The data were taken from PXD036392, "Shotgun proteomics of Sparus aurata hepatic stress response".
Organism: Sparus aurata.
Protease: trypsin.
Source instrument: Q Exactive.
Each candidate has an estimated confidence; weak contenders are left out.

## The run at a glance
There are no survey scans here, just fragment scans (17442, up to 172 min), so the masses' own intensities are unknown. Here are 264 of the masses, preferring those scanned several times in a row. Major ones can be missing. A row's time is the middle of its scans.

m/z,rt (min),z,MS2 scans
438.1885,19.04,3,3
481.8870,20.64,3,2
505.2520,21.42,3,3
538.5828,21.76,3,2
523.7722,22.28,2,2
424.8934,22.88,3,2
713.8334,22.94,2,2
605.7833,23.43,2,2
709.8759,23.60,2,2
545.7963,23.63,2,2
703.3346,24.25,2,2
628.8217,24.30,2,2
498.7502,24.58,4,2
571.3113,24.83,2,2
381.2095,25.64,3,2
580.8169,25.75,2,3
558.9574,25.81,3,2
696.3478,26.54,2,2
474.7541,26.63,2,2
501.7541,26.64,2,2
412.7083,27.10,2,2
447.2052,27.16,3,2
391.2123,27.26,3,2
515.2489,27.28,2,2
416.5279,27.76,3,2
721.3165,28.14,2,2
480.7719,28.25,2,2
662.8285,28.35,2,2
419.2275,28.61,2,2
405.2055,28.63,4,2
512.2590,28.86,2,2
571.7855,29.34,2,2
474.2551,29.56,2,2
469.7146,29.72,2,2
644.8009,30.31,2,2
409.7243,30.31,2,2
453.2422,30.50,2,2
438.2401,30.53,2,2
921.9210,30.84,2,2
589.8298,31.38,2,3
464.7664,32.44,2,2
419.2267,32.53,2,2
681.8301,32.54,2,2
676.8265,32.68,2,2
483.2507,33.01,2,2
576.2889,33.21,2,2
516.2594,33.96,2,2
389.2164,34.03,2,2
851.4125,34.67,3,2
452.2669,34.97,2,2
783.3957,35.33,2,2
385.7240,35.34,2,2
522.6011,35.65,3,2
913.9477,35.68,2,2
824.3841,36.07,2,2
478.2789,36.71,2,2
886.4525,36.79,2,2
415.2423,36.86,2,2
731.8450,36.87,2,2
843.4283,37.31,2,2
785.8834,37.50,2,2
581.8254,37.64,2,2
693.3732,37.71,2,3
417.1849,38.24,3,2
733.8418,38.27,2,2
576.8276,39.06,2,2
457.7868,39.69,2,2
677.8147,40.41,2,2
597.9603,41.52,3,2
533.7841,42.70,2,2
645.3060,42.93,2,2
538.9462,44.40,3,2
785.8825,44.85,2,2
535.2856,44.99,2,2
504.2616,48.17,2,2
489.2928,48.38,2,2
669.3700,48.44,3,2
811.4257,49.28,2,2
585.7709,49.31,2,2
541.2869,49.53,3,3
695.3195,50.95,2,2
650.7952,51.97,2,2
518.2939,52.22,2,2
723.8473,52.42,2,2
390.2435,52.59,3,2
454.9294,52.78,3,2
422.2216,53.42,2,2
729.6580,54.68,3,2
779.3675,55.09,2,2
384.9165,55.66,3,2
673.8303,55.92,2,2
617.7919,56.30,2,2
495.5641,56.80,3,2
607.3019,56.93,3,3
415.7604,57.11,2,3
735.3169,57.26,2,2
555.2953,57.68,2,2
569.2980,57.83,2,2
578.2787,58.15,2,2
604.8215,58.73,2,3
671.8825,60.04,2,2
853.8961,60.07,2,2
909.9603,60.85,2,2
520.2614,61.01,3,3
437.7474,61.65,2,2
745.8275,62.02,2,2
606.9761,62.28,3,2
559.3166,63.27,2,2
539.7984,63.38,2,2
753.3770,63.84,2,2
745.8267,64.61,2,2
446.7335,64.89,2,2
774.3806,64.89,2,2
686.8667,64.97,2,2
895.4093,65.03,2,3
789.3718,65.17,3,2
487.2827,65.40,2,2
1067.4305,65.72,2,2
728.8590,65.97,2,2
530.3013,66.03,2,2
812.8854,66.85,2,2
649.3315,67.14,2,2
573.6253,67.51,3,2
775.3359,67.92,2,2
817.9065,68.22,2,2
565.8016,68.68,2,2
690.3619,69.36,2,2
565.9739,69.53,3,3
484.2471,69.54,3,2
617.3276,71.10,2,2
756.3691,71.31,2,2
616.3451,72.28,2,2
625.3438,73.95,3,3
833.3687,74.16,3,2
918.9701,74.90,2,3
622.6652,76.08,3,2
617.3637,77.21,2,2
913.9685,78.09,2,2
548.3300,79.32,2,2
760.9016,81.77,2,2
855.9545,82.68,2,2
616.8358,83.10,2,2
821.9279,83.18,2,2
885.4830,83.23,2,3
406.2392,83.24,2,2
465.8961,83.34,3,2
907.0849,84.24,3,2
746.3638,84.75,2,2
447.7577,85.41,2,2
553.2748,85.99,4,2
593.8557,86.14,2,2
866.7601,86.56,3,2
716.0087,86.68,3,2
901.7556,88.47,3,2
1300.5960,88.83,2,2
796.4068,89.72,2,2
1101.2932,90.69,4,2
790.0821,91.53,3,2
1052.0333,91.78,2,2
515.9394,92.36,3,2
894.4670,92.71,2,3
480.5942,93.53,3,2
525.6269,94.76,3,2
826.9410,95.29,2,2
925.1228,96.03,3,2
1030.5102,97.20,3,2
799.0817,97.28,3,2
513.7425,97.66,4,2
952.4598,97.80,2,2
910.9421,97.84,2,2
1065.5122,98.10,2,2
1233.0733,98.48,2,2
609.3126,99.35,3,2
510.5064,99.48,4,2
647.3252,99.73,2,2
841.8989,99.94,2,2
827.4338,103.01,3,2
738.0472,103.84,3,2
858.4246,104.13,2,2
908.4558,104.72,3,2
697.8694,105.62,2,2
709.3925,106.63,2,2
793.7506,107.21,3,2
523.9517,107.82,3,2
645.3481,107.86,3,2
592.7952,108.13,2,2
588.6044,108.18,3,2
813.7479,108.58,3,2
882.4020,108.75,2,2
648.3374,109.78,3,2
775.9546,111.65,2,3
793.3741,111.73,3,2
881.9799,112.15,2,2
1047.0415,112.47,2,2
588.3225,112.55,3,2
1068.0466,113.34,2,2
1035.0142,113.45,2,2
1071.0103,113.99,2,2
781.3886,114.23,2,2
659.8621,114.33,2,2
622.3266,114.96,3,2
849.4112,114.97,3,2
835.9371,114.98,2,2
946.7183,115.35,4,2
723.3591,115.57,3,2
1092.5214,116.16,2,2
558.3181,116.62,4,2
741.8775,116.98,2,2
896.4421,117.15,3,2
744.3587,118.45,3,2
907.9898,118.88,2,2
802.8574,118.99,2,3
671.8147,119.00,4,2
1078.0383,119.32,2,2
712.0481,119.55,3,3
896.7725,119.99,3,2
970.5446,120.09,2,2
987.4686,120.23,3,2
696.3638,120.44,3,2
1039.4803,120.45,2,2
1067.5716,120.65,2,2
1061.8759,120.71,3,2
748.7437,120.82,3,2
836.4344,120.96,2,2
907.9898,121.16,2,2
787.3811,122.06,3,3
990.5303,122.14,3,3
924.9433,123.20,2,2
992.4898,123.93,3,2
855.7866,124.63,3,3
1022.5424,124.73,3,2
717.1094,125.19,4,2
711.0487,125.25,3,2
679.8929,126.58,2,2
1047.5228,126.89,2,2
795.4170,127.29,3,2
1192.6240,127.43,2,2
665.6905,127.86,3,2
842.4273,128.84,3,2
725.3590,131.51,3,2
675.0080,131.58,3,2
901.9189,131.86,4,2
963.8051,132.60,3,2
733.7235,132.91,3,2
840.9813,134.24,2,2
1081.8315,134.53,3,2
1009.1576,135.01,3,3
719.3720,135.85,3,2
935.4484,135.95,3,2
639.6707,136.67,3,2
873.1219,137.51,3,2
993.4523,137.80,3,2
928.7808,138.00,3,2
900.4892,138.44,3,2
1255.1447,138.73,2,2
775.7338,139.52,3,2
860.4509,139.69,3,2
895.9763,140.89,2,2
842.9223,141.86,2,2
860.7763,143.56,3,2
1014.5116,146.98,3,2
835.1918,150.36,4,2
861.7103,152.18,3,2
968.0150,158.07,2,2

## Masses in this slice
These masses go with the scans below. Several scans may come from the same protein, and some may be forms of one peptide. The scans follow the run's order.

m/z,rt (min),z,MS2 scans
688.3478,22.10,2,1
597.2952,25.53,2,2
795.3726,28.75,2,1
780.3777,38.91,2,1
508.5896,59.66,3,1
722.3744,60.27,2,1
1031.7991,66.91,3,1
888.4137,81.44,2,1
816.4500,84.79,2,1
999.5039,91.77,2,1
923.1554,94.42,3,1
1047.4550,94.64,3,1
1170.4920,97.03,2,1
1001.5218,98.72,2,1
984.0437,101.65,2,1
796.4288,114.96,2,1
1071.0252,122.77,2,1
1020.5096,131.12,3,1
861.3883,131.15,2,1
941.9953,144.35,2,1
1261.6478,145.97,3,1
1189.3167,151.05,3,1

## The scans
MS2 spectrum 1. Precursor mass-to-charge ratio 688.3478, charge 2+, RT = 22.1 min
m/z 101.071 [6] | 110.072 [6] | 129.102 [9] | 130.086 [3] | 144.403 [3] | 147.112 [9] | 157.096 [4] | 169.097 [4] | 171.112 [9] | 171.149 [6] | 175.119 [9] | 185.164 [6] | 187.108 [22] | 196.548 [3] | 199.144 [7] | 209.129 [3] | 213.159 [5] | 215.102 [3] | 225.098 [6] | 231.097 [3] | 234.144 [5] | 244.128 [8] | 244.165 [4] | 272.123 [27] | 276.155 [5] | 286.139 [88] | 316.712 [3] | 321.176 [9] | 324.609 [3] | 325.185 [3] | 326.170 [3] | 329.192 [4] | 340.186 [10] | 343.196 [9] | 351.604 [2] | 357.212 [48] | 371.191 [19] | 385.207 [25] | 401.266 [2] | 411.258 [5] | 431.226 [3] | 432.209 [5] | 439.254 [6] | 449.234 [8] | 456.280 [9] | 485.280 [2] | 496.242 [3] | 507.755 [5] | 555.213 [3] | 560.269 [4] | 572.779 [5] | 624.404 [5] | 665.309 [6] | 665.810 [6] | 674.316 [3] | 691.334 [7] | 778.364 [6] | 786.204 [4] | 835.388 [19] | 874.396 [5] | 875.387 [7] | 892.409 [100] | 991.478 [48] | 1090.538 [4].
Assigned peaks: 147.112: y1, 234.144: y2, 321.176: y3, 449.234: y4, 691.334: y6, 778.364: y7, 835.388: y8, 892.409: y9, 991.478: y10, 496.242: y10²⁺, 1090.538: y11, 171.112: b2, 286.139: b3, 385.207: b4, 129.102: y1-H2O, 130.086: y1-NH3, 431.226: y4-H2O, 432.209: y4-NH3, 560.269: y5-NH3, 874.396: y9-H2O, 875.387: y9-NH3, 357.212: a4, 157.096: internal VG, 171.149: internal VV-CO, 187.108: internal DV-CO, 199.144: internal VV, 215.102: internal DV, 272.123: internal GDV, 371.191: internal GDVV, 101.071: imm. Q
Leading candidate: IGDVVGGSNQQSSK [90%]

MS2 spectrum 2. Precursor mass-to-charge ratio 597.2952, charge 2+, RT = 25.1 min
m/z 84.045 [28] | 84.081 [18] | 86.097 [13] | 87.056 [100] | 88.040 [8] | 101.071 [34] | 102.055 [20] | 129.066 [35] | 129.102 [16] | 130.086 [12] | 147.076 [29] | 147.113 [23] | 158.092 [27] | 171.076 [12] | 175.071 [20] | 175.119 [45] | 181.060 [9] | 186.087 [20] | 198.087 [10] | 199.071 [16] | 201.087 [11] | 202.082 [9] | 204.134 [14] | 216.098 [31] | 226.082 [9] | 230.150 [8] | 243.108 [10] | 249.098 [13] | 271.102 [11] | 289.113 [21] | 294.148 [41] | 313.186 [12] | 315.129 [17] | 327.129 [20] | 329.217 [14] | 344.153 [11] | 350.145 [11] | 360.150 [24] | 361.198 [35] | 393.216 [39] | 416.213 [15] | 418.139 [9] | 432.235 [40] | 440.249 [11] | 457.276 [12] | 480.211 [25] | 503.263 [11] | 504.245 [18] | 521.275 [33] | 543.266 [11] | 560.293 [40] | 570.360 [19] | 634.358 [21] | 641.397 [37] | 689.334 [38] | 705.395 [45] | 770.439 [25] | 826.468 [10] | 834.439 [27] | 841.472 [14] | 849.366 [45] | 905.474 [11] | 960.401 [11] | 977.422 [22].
Assigned peaks: 147.113: y1, 294.148: y2, 393.216: y3, 521.275: y4, 634.358: y5, 705.395: y6, 834.439: y7, 905.474: y8, 175.071: b2, 289.113: b3, 360.150: b4, 129.102: y1-H2O, 130.086: y1-NH3, 230.150: y2-CH4SO, 329.217: y3-CH4SO, 457.276: y4-CH4SO, 503.263: y4-H2O, 504.245: y4-NH3, 570.360: y5-CH4SO, 641.397: y6-CH4SO, 770.439: y7-CH4SO, 841.472: y8-CH4SO, 271.102: b3-H2O, 147.076: a2, 313.186: internal AIQ, 315.129: internal NAE, 84.045: imm. E-H2O, 84.081: imm. K-NH3, 86.097: imm. L/I, 87.056: imm. N, 101.071: imm. Q, 102.055: imm. E
Leading candidate: SSNAEAIQVM(+15.99)K [99%]
Likely co-fragmented peptide: TNQC(+57.02)EQAWR [z=2] - 175.119: y1, 216.098: b2, 344.153: b3, 361.198: y2, 432.235: y3, 560.293: y4, 689.334: y5, 849.366: y6, 977.422: y7

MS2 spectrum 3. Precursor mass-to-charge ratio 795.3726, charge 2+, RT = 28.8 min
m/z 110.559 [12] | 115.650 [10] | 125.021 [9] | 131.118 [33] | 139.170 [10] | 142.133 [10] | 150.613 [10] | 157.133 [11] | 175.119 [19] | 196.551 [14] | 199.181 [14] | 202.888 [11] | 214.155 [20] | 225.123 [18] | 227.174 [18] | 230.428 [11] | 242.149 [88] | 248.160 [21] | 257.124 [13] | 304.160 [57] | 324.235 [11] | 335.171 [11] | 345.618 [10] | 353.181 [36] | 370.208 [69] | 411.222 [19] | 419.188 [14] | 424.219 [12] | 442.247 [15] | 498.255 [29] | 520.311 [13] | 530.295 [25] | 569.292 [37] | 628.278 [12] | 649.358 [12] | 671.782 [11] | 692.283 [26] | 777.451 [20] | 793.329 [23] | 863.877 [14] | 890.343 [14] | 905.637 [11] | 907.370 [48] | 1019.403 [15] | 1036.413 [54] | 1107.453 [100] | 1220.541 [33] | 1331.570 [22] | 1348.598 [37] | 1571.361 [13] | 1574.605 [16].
Assigned peaks: 175.119: y1, 304.160: y2, 419.188: y3, 692.283: y6, 793.329: y7, 907.370: y8, 1036.413: y9, 1107.453: y10, 1220.541: y11, 1348.598: y12, 242.149: b2, 370.208: b3, 890.343: y8-NH3, 1331.570: y12-NH3, 225.123: b2-NH3, 353.181: b3-NH3, 214.155: a2, 257.124: internal QQ
Leading candidate: IQQLAENTGTDDER [99%]

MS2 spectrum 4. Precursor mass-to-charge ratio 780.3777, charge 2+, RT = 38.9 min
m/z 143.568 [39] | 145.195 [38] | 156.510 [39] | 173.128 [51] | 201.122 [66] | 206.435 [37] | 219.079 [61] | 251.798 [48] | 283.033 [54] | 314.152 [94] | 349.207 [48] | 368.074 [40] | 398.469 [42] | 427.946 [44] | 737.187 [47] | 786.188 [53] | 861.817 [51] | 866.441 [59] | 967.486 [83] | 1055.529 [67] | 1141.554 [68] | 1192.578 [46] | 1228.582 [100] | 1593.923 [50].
Assigned peaks: 349.207: y3, 866.441: y8, 967.486: y9, 1141.554: y11, 1228.582: y12, 219.079: b2, 314.152: b3-H2O
Leading candidate: MSLSSSTSETTVTTK [90%]

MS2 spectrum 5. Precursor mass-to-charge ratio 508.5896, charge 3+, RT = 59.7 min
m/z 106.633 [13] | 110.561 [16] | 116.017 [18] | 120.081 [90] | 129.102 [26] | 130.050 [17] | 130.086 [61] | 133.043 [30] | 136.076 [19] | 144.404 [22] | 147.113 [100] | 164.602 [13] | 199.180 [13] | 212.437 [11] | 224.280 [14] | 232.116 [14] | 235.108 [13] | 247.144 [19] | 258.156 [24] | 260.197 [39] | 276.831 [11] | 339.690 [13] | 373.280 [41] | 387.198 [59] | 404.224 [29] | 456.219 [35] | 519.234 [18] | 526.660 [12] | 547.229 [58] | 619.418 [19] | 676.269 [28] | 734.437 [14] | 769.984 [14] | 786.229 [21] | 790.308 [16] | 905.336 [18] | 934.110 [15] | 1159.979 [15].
Assigned peaks: 147.113: y1, 260.197: y2, 373.280: y3, 619.418: y5, 734.437: y6, 258.156: b2, 387.198: b3, 547.229: b4, 676.269: b5, 790.308: b6, 905.336: b7, 129.102: y1-H2O, 130.086: y1-NH3, 519.234: a4, 247.144: internal FV, 120.081: imm. F, 133.043: imm. C(cam)
Leading candidate: RTEC(+57.02)ENDFVLIK [99%]

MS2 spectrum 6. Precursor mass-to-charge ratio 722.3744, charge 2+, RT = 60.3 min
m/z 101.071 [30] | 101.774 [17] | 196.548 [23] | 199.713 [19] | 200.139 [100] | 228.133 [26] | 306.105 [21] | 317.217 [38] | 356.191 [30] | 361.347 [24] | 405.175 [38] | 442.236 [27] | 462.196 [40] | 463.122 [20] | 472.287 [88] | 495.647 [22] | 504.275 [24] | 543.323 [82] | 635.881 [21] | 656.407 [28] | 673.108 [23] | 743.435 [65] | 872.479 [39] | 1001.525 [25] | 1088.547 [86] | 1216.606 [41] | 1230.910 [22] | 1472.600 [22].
Assigned peaks: 472.287: y4, 543.323: y5, 656.407: y6, 743.435: y7, 872.479: y8, 1001.525: y9, 1088.547: y10, 1216.606: y11, 228.133: b2, 356.191: b3, 200.139: a2, 101.071: imm. Q
Leading candidate: NIQSEESIAPSLR [99%]

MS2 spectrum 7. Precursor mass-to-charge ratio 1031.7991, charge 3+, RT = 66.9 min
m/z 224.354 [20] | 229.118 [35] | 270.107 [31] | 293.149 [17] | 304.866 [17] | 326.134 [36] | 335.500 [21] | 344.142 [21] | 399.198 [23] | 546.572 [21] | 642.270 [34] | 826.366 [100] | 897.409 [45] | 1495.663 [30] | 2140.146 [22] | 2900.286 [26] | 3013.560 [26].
Assigned peaks: 399.198: y3, 826.366: y7, 897.409: y8, 1495.663: y14, 229.118: b2, 344.142: b3, 326.134: b3-H2O, 270.107: internal PGD
Leading candidate: EVDLSPGDAEATPTQSPGDSELAPSQDHDK [60%]

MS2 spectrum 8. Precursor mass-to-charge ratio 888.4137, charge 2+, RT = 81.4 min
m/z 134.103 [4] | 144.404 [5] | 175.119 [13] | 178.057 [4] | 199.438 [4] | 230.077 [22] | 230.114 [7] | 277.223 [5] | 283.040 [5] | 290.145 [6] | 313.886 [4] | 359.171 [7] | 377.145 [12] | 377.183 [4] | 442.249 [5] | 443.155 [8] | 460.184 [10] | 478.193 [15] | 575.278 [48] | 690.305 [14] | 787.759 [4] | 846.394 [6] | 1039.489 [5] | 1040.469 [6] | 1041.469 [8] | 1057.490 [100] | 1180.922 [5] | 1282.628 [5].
Assigned peaks: 175.119: y1, 290.145: y2, 575.278: y5, 690.305: y6, 846.394: y8, 1057.490: y10, 230.077: b2, 377.145: b3, 478.193: b4, 1039.489: y10-H2O, 1040.469: y10-NH3, 460.184: b4-H2O, 230.114: internal TQ, 359.171: internal FTQ-H2O, 377.183: internal FTQ
Leading candidate: DNFTQIPNGVN(+0.98)GVEDR [99%]

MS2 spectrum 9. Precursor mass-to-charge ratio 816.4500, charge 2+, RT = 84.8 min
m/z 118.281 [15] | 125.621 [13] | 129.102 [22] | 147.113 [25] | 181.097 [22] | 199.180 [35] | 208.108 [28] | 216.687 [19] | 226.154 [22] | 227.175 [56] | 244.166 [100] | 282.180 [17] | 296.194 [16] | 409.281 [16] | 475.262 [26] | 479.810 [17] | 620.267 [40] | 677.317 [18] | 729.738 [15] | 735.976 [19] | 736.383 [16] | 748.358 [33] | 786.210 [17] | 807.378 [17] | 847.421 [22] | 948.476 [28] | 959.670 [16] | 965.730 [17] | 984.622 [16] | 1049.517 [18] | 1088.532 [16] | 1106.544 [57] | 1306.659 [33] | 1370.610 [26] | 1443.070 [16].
Assigned peaks: 475.262: y4, 677.317: y6, 748.358: y7, 847.421: y8, 948.476: y9, 1049.517: y10, 1106.544: y11, 1306.659: y13, 227.175: b2, 1088.532: y11-H2O, 199.180: a2
Leading candidate: LLVSLGTTVASDQTAR [99%]

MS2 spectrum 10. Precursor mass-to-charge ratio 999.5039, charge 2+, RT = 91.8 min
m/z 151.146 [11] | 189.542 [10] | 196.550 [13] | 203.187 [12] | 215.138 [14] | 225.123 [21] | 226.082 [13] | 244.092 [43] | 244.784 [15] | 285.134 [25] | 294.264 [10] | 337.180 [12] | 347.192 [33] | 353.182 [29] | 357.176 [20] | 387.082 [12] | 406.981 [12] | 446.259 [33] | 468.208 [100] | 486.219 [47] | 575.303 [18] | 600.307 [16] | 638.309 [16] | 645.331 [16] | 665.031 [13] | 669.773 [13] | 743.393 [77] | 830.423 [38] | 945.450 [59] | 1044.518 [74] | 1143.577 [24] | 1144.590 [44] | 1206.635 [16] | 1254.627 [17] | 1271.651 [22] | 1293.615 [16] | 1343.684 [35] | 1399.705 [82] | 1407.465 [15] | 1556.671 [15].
Assigned peaks: 347.192: y3, 446.259: y4, 575.303: y5, 743.393: y7, 830.423: y8, 945.450: y9, 1044.518: y10, 1143.577: y11, 1271.651: y12, 1399.705: y14, 486.219: b4, 1254.627: y12-NH3, 225.123: b2-H2O, 353.182: b3-H2O, 468.208: b4-H2O, 638.309: b6-H2O, 215.138: a2, 244.092: internal QD, 357.176: internal LQD
Leading candidate: ELQDIGAQVVDSPAEVAEK [99%]

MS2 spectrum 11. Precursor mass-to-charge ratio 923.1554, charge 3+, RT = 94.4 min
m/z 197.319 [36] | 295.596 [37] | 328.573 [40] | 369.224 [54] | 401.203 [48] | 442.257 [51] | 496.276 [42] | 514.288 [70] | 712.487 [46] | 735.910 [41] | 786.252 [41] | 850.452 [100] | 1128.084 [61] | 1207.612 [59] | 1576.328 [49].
Assigned peaks: 369.224: y3, 850.452: y7, 1207.612: y12, 401.203: b4, 514.288: b5, 496.276: b5-H2O
Leading candidate: ALDTLIQSGPSLNHLTGAGAPQQQPPR [60%]

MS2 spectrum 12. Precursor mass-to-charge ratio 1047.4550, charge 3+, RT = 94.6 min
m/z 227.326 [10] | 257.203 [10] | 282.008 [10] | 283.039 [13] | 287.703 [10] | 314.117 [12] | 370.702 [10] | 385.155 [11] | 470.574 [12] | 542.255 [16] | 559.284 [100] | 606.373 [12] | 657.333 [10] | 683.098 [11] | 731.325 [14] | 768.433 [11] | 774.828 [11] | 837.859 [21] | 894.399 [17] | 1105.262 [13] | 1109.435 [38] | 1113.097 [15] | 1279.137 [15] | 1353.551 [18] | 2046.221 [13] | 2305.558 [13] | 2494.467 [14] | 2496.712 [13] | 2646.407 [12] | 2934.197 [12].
Assigned peaks: 559.284: y6, 731.325: y8, 1109.435: y11, 1353.551: y13, 314.117: b3, 385.155: b4, 837.859: b16²⁺, 894.399: b17²⁺, 542.255: y6-NH3
Leading candidate: C(+39.99)GLANPHTTHC(+57.02)LGSGQIMISC(+57.02)MGDPSGNGK [40%]

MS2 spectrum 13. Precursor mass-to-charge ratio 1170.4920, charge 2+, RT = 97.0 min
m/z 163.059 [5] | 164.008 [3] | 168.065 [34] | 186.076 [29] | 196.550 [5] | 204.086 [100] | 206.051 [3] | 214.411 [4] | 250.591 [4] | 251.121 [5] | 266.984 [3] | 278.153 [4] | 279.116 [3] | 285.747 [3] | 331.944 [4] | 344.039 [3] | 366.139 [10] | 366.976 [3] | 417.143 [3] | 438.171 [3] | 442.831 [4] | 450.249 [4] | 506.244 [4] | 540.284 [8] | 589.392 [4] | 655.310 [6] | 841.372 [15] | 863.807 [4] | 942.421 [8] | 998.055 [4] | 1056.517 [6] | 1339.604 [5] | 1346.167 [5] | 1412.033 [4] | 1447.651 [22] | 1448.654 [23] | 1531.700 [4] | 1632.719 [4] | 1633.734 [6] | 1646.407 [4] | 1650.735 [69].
Assigned peaks: 278.153: y2, 540.284: y4, 655.310: y5, 841.372: y7, 942.421: y8, 279.116: b2, 506.244: b4, 251.121: a2, 168.065: oxonium HexNAc-2H2O, 186.076: oxonium HexNAc-H2O, 204.086: oxonium HexNAc, 366.139: oxonium HexHexNAc, 1447.651: Y0, 1650.735: Y1, 1448.654: Y0 13C
Leading candidate: MFN(+892.32)LTGEDYVMK [90%]

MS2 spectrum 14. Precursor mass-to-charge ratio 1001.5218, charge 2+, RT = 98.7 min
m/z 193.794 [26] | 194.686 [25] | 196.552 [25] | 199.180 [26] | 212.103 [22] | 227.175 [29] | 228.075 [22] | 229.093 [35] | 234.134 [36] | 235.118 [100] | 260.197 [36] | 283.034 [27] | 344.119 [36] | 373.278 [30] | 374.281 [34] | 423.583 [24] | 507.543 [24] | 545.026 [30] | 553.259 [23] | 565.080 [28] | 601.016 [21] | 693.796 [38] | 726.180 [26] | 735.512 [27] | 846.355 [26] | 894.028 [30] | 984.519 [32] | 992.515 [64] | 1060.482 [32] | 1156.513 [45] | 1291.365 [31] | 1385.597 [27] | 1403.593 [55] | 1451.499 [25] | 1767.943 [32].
Assigned peaks: 260.197: y2, 373.278: y3, 1767.943: y15, 235.118: b2, 846.355: b7, 1060.482: b9, 1403.593: b12, 1156.513: b10-H2O, 1385.597: b12-H2O, 693.796: b12-NH3²⁺, 992.515: p-H2O²⁺, 199.180: internal IL-CO, 212.103: internal PN, 227.175: internal IL, 229.093: internal NN, 344.119: internal NND
Leading candidate: HPNYNGYTINNDILLIK [90%]

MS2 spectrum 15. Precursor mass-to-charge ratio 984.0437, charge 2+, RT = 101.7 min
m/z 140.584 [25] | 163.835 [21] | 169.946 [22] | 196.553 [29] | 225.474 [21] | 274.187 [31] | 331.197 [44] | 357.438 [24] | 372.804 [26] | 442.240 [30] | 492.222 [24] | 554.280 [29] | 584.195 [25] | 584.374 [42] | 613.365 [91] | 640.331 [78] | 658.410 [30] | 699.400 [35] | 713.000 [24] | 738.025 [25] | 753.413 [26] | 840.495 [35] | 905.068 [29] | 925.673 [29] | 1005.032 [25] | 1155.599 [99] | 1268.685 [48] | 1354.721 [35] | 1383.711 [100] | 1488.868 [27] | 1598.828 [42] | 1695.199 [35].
Assigned peaks: 274.187: y2, 613.365: y5, 840.495: y8, 1155.599: y11, 1268.685: y12, 1383.711: y13, 584.374: b5, 699.400: b6, 1354.721: b13
Leading candidate: KLQTLDLGEEGGIPLEVR [90%]

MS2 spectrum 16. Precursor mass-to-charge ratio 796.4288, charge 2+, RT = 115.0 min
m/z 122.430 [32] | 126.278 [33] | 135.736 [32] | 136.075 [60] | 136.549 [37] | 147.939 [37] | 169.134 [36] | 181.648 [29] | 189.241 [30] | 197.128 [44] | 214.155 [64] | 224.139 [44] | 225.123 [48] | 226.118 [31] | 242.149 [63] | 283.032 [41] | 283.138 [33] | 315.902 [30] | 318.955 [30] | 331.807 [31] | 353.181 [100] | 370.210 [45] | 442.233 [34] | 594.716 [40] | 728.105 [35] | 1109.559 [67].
Assigned peaks: 1109.559: y10, 242.149: b2, 370.210: b3, 224.139: b2-H2O, 225.123: b2-NH3, 353.181: b3-NH3, 214.155: a2, 226.118: internal PQ, 283.138: internal GPQ, 136.075: imm. Y
Leading candidate: QLQIGPQLFYAEGK [60%]

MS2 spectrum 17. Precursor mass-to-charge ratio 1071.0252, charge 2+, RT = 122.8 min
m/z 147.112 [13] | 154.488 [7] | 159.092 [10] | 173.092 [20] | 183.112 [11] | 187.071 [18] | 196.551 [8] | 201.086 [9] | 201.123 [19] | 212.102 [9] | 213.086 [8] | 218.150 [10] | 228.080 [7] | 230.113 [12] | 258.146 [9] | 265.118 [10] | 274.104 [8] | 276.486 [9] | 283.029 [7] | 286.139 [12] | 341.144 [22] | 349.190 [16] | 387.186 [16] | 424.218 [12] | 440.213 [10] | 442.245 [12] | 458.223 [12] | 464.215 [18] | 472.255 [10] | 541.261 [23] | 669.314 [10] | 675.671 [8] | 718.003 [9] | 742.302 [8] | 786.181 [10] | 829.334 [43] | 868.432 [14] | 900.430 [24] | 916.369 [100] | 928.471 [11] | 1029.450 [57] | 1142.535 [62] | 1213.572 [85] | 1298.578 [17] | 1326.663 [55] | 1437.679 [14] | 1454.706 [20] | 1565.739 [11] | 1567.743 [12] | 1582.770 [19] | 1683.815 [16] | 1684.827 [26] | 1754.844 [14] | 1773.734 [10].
Assigned peaks: 147.112: y1, 218.150: y2, 349.190: y3, 464.215: y4, 742.302: y6, 829.334: y7, 916.369: y8, 1029.450: y9, 1142.535: y10, 1213.572: y11, 1326.663: y12, 1454.706: y13, 1582.770: y14, 1683.815: y15, 1754.844: y16, 187.071: b2, 286.139: b3, 387.186: b4, 458.223: b5, 928.471: b9, 201.123: y2-NH3, 1437.679: y13-NH3, 1565.739: y14-NH3, 440.213: b5-H2O, 541.261: b6-H2O, 669.314: b7-H2O, 258.146: a3, 173.092: internal TA, 212.102: internal TQ-H2O, 230.113: internal TQ, 1684.827: y15 13C
Leading candidate: GEVTATQQLALLSSYDDMAK [99%]

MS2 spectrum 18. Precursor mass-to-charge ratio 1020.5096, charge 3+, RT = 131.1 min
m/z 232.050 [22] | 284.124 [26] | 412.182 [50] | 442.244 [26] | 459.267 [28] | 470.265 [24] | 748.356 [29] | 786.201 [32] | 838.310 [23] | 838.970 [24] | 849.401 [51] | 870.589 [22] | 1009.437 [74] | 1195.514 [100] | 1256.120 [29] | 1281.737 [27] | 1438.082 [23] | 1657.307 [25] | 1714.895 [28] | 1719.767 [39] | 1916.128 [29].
Assigned peaks: 459.267: y4, 748.356: y7, 849.401: y8, 1009.437: y9, 1195.514: y10, 1719.767: y15, 442.244: y4-NH3, 284.124: internal PAD, 412.182: internal PADQ
Leading candidate: AVPLSTANVATTLTPADQLWC(+57.02)TSSDNAVR [60%]

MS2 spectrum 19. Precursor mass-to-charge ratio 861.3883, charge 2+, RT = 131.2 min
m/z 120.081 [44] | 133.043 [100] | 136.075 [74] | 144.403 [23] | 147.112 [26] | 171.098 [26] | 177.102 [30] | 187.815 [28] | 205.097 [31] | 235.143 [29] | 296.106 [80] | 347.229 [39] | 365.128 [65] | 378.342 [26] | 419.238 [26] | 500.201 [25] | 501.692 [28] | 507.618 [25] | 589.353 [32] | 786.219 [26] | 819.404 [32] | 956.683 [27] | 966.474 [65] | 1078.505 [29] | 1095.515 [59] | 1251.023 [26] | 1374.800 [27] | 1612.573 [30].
Assigned peaks: 147.112: y1, 347.229: y3, 589.353: y5, 819.404: y7, 966.474: y8, 1095.515: y9, 205.097: b2, 365.128: b3, 177.102: a2, 120.081: imm. F, 133.043: imm. C(cam), 136.075: imm. Y
Leading candidate: GFC(+57.02)YVEFDDLESLK [99%]

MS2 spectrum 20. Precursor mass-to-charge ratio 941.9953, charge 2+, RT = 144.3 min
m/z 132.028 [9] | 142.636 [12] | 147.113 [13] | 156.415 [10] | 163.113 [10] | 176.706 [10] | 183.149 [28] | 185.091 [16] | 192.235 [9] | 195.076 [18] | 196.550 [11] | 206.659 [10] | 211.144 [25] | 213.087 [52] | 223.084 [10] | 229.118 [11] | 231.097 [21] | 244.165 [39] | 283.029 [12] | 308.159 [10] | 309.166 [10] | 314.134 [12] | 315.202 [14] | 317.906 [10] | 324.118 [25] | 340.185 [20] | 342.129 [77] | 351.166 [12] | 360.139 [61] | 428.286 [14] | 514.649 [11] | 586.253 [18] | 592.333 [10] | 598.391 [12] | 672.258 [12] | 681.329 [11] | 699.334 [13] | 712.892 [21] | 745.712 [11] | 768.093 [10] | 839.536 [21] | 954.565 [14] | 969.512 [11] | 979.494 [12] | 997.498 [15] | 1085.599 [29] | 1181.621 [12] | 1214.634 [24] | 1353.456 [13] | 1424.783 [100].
Assigned peaks: 147.113: y1, 244.165: y2, 315.202: y3, 428.286: y4, 598.391: y6, 839.536: y8, 954.565: y9, 1085.599: y10, 1214.634: y11, 1424.783: y13, 712.892: y13²⁺, 231.097: b2, 360.139: b3, 213.087: b2-H2O, 342.129: b3-H2O, 183.149: internal PL-CO, 211.144: internal PL, 229.118: internal EV, 340.185: internal PLE, 586.253: internal PLEMD, 699.334: internal PLEMDI
Leading candidate: ETEVPLEMDIQGLLAPK [99%]

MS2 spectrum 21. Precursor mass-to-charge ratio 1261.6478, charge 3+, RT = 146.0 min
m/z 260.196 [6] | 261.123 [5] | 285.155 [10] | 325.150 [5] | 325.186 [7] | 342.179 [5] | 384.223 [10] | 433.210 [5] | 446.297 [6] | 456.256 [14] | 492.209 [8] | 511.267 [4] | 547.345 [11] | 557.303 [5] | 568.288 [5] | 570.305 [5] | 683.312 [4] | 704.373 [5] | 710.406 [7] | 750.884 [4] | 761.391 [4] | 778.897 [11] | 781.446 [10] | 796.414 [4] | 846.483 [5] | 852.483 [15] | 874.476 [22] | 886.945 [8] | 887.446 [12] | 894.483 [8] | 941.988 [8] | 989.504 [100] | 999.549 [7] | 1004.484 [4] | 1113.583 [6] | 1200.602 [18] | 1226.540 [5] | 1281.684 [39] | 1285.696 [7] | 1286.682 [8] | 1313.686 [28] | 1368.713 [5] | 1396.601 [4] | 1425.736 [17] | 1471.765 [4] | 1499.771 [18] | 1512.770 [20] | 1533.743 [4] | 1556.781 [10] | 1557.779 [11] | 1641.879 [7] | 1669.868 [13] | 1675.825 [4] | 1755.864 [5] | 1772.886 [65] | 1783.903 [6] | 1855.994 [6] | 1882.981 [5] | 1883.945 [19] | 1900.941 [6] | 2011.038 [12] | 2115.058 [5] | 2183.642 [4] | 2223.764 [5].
Assigned peaks: 260.196: y2, 446.297: y4, 547.345: y5, 710.406: y6, 781.446: y7, 852.483: y8, 999.549: y9, 1113.583: y10, 1281.684: y12, 1368.713: y13, 1425.736: y14, 1512.770: y15, 1675.825: y16, 1772.886: y17, 886.945: y17²⁺, 1900.941: y18, 456.256: b4, 557.303: b5, 704.373: b6, 761.391: b7, 874.476: b8, 989.504: b9, 1200.602: b11, 1313.686: b12, 1499.771: b13, 1556.781: b14, 778.897: b14²⁺, 1669.868: b15, 1783.903: b16, 1882.981: b17, 941.988: b17²⁺, 2011.038: b18, 1755.864: y17-NH3, 846.483: a8, 1285.696: a12, 1471.765: a13, 1641.879: a15, 261.123: internal PY, 285.155: internal GIN, 325.186: internal PNL, 342.179: internal NVQ, 384.223: internal GINV, 433.210: internal FGLD, 492.209: internal PYSGS, 511.267: internal PNLW, 568.288: internal PNLWG, 887.446: y17²⁺ 13C, 1557.779: b14 13C
Leading candidate: RALDTFGLDPNLWGINVQPYSGSPANFAAYTSVLK [99%]

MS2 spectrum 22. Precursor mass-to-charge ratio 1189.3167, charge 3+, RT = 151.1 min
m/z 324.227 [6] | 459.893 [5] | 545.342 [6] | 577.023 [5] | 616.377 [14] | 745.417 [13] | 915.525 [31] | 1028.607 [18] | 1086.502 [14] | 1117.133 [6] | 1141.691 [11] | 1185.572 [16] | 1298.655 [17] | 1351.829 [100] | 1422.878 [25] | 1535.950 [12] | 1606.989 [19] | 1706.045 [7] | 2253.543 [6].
Assigned peaks: 545.342: y5, 616.377: y6, 745.417: y7, 915.525: y9, 1028.607: y10, 1141.691: y11, 1351.829: y13, 1535.950: y15, 1606.989: y16, 1706.045: y17, 1086.502: b10, 1185.572: b11, 1298.655: b12, 324.227: internal PLL
Leading candidate: VTEDAREEGVVLTSDGTTVALAPLLLGIEAGLLSR [90%]

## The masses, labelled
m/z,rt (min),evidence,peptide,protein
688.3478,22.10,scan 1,IGDVVGGSNQQSSK,PLAA
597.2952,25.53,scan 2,SSNAEAIQVM(+15.99)K,CTRB2
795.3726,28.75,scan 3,IQQLAENTGTDDER,PGM3
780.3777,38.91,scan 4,MSLSSSTSETTVTTK,ARFGAP3
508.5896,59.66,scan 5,RTEC(+57.02)ENDFVLIK,Cytoskeletal type II keratin 8 (A0A1S6JYS2)
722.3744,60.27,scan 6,NIQSEESIAPSLR,ARFGAP3
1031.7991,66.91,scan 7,EVDLSPGDAEATPTQSPGDSELAPSQDHDK (uncertain),"EPB41L2, if the peptide is right"
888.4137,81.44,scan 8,DNFTQIPNGVN(+0.98)GVEDR,DPYS
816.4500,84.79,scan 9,LLVSLGTTVASDQTAR,PLAA
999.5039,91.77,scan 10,ELQDIGAQVVDSPAEVAEK,hibadha
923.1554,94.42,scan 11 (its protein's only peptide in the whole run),ALDTLIQSGPSLNHLTGAGAPQQQPPR (uncertain),"NCOA5, if the peptide is right (rests on one peptide)"
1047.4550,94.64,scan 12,C(+39.99)GLANPHTTHC(+57.02)LGSGQIMISC(+57.02)MGDPSGNGK (only a guess),"SELENBP1, if the peptide is right"
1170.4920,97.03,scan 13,MFN(+892.32)LTGEDYVMK,napsa
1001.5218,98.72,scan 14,HPNYNGYTINNDILLIK,CTRB2
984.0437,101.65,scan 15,KLQTLDLGEEGGIPLEVR,SELENBP1
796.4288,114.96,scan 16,QLQIGPQLFYAEGK (uncertain),"AOC3, if the peptide is right"
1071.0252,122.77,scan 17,GEVTATQQLALLSSYDDMAK,CRYL1
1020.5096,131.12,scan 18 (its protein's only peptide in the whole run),AVPLSTANVATTLTPADQLWC(+57.02)TSSDNAVR (uncertain),"long-chain-fatty-acid--CoA ligase (A0A671UFA4), if the peptide is right (rests on one peptide)"
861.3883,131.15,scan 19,GFC(+57.02)YVEFDDLESLK,EIF4H
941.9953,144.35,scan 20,ETEVPLEMDIQGLLAPK,a variant or close relative of Cytochrome P450 3A (A0A671TVE8)
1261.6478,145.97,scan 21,RALDTFGLDPNLWGINVQPYSGSPANFAAYTSVLK,SHMT2
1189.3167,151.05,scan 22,VTEDAREEGVVLTSDGTTVALAPLLLGIEAGLLSR,PGLYRP2

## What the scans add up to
- Scans 1 and 9: 2 peptides of Phospholipase A2-activating protein (PLAA, A0A671YXC1). These scans cover residues 378-391 and 748-763 of its 799 residues.
- Scans 2 and 14: 2 peptides of chymotrypsin (CTRB2, A0A671VC77). These scans cover residues 120-130 and 137-153 of its 291 residues.
- Scans 4 and 6: 2 peptides of ADP-ribosylation factor GTPase-activating protein 3 (ARFGAP3, A0A671VU95). These scans cover residues 169-183 and 269-281 of its 528 residues.